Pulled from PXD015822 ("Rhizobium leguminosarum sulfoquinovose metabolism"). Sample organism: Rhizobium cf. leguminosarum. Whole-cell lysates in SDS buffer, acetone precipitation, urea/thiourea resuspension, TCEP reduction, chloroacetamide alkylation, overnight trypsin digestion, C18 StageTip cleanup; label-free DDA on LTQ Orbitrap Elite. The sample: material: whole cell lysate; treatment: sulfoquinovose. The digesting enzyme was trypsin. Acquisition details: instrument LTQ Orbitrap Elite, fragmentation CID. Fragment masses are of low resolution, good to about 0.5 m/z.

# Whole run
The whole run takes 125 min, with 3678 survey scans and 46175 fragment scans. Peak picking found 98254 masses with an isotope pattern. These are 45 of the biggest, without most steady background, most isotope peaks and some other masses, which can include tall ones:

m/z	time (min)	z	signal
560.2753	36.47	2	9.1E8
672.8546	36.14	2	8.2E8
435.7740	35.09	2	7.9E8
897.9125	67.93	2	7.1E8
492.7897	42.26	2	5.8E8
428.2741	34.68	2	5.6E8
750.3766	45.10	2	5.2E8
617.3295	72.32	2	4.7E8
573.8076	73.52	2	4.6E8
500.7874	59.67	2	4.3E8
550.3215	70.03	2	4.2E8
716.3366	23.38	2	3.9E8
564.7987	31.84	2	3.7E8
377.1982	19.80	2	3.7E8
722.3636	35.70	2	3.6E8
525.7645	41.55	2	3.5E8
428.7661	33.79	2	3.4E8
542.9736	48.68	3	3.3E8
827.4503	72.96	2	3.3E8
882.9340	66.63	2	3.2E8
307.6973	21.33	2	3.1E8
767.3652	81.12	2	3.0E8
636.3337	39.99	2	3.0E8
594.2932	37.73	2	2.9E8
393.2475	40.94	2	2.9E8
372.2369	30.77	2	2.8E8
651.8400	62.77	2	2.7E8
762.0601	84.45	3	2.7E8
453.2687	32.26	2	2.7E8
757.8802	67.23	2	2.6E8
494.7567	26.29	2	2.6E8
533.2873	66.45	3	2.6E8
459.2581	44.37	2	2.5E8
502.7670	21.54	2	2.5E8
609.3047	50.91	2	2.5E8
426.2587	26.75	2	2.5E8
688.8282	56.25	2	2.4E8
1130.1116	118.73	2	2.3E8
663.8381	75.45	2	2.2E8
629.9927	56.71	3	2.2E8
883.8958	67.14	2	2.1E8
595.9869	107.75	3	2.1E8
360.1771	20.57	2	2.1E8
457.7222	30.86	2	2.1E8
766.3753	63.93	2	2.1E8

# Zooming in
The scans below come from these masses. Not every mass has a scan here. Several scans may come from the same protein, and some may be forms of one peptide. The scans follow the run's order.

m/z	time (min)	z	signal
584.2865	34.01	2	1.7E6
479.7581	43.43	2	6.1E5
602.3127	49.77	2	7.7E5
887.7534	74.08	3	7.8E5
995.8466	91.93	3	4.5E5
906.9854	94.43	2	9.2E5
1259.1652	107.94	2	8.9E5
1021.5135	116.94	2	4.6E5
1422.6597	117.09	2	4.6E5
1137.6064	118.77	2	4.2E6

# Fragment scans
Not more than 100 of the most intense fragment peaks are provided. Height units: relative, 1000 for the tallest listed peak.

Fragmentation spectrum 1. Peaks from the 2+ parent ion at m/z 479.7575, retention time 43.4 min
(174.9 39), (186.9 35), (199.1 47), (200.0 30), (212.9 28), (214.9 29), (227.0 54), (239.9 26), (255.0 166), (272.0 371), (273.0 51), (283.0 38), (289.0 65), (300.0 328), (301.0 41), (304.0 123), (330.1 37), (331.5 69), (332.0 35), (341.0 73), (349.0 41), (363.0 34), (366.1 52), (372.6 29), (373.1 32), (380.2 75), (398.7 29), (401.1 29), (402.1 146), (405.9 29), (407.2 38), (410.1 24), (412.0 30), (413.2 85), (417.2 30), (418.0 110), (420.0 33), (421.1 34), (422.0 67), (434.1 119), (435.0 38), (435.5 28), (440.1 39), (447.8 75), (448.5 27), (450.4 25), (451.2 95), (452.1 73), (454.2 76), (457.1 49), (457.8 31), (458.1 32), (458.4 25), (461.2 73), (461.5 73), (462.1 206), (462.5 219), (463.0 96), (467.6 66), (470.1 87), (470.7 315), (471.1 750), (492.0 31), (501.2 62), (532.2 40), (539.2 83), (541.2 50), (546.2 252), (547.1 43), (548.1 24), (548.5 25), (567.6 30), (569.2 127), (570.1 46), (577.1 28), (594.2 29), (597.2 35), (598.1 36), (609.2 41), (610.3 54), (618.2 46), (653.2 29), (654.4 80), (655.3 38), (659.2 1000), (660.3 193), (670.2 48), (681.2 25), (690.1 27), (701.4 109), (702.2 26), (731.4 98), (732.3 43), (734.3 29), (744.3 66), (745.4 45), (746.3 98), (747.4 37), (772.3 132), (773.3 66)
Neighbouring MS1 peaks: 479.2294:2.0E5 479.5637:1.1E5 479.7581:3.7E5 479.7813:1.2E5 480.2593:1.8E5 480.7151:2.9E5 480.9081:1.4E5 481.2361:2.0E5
Ranked matches: {"WLLQENR": 0.85}
Protein: Ring-cleaving dioxygenase (CUJ84_Chr000334, A0A2K9YXQ6, Rhizobium leguminosarum)
Annotation: a2 (272.0), y2 (289.0), b2 (300.0), y3-17 (401.1), b3 (413.2), y3 (418.0), parent-18^2 (471.1), b4 (541.2), y4 (546.2), y4 iso1 (547.1), b5-17 (653.2), y5 (659.2), y5 iso1 (660.3), b5 (670.2), y6 (772.3), y6 iso1 (773.3)

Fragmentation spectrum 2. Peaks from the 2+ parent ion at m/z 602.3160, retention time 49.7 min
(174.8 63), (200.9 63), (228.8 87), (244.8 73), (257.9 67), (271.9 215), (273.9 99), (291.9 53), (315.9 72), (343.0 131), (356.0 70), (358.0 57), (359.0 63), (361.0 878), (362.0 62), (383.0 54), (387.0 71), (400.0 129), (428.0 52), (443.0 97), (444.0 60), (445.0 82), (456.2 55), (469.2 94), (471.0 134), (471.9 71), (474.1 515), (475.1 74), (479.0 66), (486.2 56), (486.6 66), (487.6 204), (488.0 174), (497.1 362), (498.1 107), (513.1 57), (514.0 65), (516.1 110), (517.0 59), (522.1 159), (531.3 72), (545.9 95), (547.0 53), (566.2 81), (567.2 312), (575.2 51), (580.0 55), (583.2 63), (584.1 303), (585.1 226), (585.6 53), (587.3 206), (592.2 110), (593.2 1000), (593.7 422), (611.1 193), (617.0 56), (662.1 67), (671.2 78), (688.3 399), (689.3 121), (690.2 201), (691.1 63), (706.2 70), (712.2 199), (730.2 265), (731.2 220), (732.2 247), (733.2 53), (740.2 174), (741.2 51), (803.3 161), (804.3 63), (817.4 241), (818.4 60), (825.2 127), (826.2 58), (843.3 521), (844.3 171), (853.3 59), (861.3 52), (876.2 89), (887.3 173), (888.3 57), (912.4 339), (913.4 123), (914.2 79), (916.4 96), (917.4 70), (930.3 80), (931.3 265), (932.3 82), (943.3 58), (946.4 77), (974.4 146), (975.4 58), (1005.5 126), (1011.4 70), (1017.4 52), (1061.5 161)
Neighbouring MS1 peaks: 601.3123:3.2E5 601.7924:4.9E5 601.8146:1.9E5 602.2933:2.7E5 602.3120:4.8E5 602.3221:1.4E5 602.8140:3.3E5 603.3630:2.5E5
Ranked matches: {"AADEETLLSVR": 0.99}
Protein: Ring-cleaving dioxygenase (CUJ84_Chr000334, A0A2K9YXQ6, Rhizobium leguminosarum)
Annotation: y2 (273.9), a4 (359.0), y3 (361.0), y3 iso1 (362.0), b4 (387.0), y4-18 (456.2), y4 (474.1), y4 iso1 (475.1), a5 (488.0), b5 (516.1), y10^2 (567.2), y5 (587.3), parent-18^2 (593.2), b6 (617.0), y6 (688.3), y6 iso1 (689.3), b7-18 (712.2), b7 (730.2), y7 (817.4), y7 iso1 (818.4), b8-18 (825.2), b8-18 iso1 (826.2), b8 (843.3), b8 iso1 (844.3), b9-18 (912.4), b9-18 iso1 (913.4), b9 (930.3), y8 (946.4), b10-18 (1011.4), y9 (1061.5)

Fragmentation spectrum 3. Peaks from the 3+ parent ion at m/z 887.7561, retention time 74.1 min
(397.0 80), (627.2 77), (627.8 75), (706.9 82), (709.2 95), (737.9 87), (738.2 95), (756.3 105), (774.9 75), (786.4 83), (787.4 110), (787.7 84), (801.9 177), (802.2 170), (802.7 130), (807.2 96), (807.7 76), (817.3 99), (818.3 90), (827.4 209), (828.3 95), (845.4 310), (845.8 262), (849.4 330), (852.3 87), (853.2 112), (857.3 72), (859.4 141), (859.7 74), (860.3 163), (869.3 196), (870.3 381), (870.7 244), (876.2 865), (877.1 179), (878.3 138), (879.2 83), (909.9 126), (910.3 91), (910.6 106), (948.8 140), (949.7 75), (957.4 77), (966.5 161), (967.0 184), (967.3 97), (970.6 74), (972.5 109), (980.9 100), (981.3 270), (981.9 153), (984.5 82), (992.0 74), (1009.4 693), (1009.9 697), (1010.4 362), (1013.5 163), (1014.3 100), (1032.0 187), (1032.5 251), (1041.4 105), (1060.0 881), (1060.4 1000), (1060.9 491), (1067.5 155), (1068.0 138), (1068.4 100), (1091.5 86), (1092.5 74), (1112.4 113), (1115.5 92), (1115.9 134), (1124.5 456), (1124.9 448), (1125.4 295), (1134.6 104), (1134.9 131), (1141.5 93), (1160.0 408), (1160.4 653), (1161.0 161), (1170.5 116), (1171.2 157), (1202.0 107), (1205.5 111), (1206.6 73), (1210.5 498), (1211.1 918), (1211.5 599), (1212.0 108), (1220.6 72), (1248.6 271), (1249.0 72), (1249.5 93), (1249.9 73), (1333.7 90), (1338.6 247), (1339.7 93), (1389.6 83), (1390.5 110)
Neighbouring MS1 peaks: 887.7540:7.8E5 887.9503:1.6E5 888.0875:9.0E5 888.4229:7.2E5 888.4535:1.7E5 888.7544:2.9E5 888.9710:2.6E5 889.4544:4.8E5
Ranked matches: {"QLTAETGGNWEGYLQSVANEHAASK": 0.99}
Protein: Short-chain dehydrogenase (CUJ84_Chr003834, A0A2K9Z7D3, Rhizobium leguminosarum)
Annotation: b6-17 (627.2), y12^2 (627.8), y14^2 (737.9), y7 (756.3), y23^3 (807.7), y8 (827.4), y8 iso1 (828.3), y24^3 (845.4), y18^2 (981.3), y19^2 (1009.9), y10 (1013.5), y20^2 (1060.4), y21^2 (1124.5), y11 (1141.5), y22^2 (1160.4), y23^2 (1210.5), b24-18^2 (1249.0)

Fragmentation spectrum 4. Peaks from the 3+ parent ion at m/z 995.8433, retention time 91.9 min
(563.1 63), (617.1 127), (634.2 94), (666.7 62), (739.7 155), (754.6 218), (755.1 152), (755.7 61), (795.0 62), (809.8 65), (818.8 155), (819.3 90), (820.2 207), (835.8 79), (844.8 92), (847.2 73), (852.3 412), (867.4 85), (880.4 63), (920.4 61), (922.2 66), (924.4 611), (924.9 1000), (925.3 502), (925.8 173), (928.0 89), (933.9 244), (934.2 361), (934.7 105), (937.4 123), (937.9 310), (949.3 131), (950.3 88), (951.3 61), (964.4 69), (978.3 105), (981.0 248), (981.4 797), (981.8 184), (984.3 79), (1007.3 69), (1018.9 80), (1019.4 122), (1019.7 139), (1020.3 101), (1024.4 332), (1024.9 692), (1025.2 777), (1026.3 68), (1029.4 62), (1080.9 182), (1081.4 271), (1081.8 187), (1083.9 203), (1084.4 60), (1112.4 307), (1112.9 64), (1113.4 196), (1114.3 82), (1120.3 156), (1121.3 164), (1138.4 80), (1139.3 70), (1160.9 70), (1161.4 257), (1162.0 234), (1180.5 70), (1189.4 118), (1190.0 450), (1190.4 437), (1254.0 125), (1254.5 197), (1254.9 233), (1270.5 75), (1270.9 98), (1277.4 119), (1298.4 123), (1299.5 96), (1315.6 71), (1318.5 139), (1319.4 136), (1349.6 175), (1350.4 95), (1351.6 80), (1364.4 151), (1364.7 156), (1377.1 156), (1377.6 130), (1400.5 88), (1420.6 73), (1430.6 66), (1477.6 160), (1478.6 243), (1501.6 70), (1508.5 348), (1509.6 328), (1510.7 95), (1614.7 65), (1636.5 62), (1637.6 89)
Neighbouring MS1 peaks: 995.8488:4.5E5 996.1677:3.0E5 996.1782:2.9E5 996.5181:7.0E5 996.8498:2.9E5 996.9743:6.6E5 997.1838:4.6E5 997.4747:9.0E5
Ranked matches: {"GGGVILHNASIC(+57.02)AVQPLWYEPIYNVSK": 0.75}
Protein: Short-chain dehydrogenase (CUJ84_Chr003834, A0A2K9Z7D3, Rhizobium leguminosarum), if the peptide is right
Annotation: b7 (634.2), b15^2 (739.7), y13-18^2 (809.8), y13^2 (818.8), b9 (819.3), y7 (820.2), b17^2 (844.8), b18^2 (937.9), y8 (949.3), y8 iso1 (950.3), b19^2 (1018.9), b11 (1019.4), y18^2 or b20^2 (1083.9), y9 (1112.4), b12-18 (1161.4), y10 (1298.4), y10 iso1 (1299.5), b14 (1349.6), b14 iso1 (1350.4), b25^2 (1377.1), b15 (1477.6), y12 (1508.5), y12 iso1 (1509.6)

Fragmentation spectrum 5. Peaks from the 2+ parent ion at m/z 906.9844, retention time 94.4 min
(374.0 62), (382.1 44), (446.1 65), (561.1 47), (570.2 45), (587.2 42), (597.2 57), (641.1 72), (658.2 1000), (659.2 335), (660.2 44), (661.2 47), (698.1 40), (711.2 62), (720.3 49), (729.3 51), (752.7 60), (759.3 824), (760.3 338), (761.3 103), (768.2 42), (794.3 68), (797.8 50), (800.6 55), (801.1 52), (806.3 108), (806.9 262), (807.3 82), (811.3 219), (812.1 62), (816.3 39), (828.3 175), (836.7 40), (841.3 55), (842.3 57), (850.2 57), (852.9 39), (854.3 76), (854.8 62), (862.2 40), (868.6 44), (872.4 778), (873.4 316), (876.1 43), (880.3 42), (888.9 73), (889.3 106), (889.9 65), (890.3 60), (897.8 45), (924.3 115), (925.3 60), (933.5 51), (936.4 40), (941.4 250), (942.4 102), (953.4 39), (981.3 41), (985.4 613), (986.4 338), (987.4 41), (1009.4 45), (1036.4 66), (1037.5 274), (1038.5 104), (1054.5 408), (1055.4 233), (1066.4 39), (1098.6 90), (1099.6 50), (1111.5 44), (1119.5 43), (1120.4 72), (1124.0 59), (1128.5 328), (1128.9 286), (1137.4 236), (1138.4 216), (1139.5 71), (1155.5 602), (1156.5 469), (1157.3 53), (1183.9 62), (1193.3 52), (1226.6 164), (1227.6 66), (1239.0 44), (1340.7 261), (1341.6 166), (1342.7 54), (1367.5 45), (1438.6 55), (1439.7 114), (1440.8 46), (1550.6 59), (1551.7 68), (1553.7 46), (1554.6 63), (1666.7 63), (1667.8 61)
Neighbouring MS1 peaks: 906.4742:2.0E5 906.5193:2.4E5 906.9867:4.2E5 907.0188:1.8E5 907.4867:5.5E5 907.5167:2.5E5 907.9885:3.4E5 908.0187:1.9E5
Ranked matches: {"VNC(+57.02)VNAGLILTPDWIK": 0.99}
Protein: Short-chain dehydrogenase (CUJ84_Chr003834, A0A2K9Z7D3, Rhizobium leguminosarum)
Annotation: b3 (374.0), y3 (446.1), y4 (561.1), b5 (587.2), y5 or b6 (658.2), b7-17 (698.1), y13^2 (720.3), y6 (759.3), y6 iso1 (760.3), b8-17 (811.3), b8-17 iso1 (812.1), b8 (828.3), y7-18 (854.3), y7 (872.4), y7 iso1 (873.4), b9-17 (924.3), b9-17 iso1 (925.3), b9 (941.4), b9 iso1 (942.4), y8 (985.4), y8 iso1 (986.4), b10-18 (1036.4), b10-17 (1037.5), b10-17 iso1 (1038.5), b10 (1054.5), b10 iso1 (1055.4), y9 (1098.6), y9 iso1 (1099.6), b11-18 (1137.4), y10 (1155.5), y10 iso1 (1156.5), y11 (1226.6), y11 iso1 (1227.6), y12 (1340.7), y12 iso1 (1341.6), b13 (1367.5), y13 (1439.7), y13 iso1 (1440.8), b14 (1553.7), b15 (1666.7), b15 iso1 (1667.8)

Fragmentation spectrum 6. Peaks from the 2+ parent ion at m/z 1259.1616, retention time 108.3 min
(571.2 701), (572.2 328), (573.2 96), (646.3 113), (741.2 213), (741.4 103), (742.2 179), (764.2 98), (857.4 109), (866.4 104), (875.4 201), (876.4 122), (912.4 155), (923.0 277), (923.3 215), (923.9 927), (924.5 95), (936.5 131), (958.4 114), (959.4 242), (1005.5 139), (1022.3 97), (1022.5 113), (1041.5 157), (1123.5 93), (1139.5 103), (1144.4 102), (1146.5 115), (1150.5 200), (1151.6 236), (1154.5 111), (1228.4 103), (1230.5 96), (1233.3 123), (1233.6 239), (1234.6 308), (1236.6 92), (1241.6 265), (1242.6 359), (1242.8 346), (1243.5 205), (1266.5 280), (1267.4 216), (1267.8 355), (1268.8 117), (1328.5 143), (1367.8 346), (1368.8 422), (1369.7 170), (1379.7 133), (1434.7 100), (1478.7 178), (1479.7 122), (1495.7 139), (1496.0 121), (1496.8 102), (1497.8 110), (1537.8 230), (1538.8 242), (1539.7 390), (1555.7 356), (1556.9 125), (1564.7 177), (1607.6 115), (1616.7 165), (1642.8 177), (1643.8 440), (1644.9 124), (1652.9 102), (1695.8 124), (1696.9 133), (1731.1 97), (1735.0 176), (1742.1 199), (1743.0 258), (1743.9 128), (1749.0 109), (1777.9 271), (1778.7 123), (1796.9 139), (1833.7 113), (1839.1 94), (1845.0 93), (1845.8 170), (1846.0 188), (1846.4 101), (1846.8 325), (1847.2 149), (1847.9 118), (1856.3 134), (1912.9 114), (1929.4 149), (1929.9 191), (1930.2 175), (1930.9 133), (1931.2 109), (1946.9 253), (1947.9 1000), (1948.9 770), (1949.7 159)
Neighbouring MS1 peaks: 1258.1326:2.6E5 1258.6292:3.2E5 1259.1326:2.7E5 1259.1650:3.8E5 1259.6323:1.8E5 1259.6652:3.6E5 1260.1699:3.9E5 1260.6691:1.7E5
Ranked matches: {"SGAQATFIVFQTPEEGIGIPVDLK": 0.90}
Protein: Invasion associated locus B family protein (A4A59_003445, A0ACD5F7A3, Rhizobium leguminosarum)
Annotation: y5 (571.2), y5 iso1 (572.2), b7-17 (646.3), y7 (741.2), b9-18 (857.4), b9 (875.4), b9 iso1 (876.4), b10-17 (1005.5), b10 (1022.5), b11 (1150.5), y21^2 or y11-18 (1151.6), b12-18 (1233.6), b12-17 (1234.6), y12 (1266.5), y12 iso1 (1267.4), y13 (1367.8), y14 (1495.7), y15 (1642.8), b18 (1833.7), b19-17 (1929.9), b19 (1946.9)

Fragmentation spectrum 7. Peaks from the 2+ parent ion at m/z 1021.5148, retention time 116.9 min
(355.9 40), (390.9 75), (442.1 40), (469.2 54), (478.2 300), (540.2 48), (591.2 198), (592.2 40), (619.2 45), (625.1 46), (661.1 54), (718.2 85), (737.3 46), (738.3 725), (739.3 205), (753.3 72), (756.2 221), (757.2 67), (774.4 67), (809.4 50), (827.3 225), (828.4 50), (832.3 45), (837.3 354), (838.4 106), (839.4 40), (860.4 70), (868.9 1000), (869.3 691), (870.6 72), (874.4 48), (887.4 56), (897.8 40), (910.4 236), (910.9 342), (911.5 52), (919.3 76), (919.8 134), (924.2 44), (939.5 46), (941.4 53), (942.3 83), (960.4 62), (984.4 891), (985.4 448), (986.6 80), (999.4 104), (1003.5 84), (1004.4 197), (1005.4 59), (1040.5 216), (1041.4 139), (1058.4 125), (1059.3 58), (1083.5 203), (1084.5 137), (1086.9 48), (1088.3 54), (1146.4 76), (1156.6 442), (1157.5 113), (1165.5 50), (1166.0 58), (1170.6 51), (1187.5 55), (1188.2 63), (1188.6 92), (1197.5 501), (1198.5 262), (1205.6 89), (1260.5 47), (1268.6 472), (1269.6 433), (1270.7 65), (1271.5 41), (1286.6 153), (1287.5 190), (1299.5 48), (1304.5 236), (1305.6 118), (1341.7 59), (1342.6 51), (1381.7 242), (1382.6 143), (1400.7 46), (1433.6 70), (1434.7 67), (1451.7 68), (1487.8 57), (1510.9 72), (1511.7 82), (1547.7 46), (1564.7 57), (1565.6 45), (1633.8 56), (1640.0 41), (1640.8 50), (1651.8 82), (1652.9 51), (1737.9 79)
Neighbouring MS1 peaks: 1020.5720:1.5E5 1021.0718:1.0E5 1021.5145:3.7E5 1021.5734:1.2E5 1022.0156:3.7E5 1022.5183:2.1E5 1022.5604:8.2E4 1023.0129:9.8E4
Ranked matches: {"FGTPEELANVFVFLSSER": 0.99}
Protein: Short-chain dehydrogenase (CUJ84_Chr003834, A0A2K9Z7D3, Rhizobium leguminosarum)
Annotation: y4 (478.2), y5 (591.2), y5 iso1 (592.2), b6 (661.1), y6 (738.3), y6 iso1 (739.3), b7-18 (756.2), b7-18 iso1 (757.2), b7 (774.4), b8-18 (827.3), b8-18 iso1 (828.4), y7 (837.3), y7 iso1 (838.4), y15^2 (868.9), y16-18^2 (910.4), b9-18 (941.4), b9-17 (942.3), y8 (984.4), y8 iso1 (985.4), b10-18 (1040.5), b10-18 iso1 (1041.4), b10 (1058.4), b10 iso1 (1059.3), y9 (1083.5), y9 iso1 (1084.5), b11-18 (1187.5), b11-17 (1188.6), y10 (1197.5), y10 iso1 (1198.5), b11 (1205.6), y11 (1268.6), y11 iso1 (1269.6), b12-18 (1286.6), b12-17 (1287.5), b12 (1304.5), b12 iso1 (1305.6), y12 (1381.7), y12 iso1 (1382.6), b13-18 (1433.6), b13 (1451.7), b14-17 (1547.7), b14 (1564.7), b14 iso1 (1565.6), b15-18 (1633.8), b15 (1651.8), b15 iso1 (1652.9)

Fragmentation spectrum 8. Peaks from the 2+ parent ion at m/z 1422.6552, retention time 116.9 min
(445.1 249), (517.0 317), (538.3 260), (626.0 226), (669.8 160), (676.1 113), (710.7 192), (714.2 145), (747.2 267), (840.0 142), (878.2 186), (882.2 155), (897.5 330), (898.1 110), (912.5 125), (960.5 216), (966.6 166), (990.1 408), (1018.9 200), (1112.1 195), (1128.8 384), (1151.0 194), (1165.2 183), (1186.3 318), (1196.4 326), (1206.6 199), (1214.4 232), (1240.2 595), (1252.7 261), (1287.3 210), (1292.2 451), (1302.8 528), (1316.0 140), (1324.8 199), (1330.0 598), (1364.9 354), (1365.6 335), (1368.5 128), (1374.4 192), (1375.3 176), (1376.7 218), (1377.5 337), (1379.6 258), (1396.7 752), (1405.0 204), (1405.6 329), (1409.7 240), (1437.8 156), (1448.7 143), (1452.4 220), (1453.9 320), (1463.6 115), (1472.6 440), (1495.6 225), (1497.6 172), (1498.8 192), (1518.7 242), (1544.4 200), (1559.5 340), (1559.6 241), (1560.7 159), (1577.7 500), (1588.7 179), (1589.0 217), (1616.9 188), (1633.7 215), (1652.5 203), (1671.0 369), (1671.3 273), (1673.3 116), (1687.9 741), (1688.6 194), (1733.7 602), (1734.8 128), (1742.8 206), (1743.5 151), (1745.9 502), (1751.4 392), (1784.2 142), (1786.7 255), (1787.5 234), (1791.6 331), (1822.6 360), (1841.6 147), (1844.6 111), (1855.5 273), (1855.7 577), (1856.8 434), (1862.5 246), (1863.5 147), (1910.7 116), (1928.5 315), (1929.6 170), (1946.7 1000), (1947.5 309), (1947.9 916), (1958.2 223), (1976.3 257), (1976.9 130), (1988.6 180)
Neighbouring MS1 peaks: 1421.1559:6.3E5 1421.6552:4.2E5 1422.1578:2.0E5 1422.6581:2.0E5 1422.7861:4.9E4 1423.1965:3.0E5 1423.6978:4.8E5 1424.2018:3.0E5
Ranked matches: unassigned

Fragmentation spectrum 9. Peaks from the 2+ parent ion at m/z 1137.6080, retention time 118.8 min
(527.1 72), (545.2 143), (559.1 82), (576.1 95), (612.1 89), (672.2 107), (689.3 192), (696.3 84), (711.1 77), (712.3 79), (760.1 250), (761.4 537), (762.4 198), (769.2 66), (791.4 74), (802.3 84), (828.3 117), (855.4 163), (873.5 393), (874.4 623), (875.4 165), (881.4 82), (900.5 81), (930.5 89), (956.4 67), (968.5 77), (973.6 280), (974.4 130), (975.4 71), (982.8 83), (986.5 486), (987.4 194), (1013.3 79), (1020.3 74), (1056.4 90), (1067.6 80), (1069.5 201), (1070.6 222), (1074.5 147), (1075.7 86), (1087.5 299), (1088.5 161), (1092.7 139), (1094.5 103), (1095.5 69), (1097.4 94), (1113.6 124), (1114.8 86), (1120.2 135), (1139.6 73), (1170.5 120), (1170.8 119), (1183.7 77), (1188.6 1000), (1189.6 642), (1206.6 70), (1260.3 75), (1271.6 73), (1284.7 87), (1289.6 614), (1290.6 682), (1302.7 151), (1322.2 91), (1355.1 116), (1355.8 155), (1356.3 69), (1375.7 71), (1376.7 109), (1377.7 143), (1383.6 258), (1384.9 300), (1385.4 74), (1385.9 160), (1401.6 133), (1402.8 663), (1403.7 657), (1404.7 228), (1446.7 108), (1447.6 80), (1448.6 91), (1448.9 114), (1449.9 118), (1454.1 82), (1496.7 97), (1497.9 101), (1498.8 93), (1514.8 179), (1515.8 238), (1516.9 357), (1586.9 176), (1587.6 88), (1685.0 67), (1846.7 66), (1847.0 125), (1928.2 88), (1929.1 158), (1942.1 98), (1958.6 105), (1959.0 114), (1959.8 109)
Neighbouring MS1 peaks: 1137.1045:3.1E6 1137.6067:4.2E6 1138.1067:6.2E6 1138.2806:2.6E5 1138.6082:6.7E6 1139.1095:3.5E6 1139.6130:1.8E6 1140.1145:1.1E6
Ranked matches: unknown

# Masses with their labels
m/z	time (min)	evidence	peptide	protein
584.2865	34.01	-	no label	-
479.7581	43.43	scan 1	WLLQENR	Ring-cleaving dioxygenase (A0A2K9YXQ6)
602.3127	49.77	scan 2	AADEETLLSVR	Ring-cleaving dioxygenase (A0A2K9YXQ6)
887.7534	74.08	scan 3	QLTAETGGNWEGYLQSVANEHAASK	Short-chain dehydrogenase (A0A2K9Z7D3)
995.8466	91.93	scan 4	GGGVILHNASIC(+57.02)AVQPLWYEPIYNVSK (uncertain)	Short-chain dehydrogenase (A0A2K9Z7D3), if the peptide is right
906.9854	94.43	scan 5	VNC(+57.02)VNAGLILTPDWIK	Short-chain dehydrogenase (A0A2K9Z7D3)
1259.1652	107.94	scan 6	SGAQATFIVFQTPEEGIGIPVDLK	Invasion associated locus B family protein (A0ACD5F7A3)
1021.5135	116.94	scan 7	FGTPEELANVFVFLSSER	Short-chain dehydrogenase (A0A2K9Z7D3)
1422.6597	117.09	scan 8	no label	-
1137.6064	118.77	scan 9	no label	-

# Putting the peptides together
- Scans 1 and 2: 2 peptides of Ring-cleaving dioxygenase (CUJ84_Chr000334, A0A2K9YXQ6, Rhizobium leguminosarum). These scans cover residues 241-251 and 533-539 of its 539 residues.
- Scans 3, 5 and 7: 3 peptides of Short-chain dehydrogenase (CUJ84_Chr003834, A0A2K9Z7D3, Rhizobium leguminosarum). These scans cover residues 205-220, 224-248 and 250-267 of its 286 residues. Scan 4 may belong here too.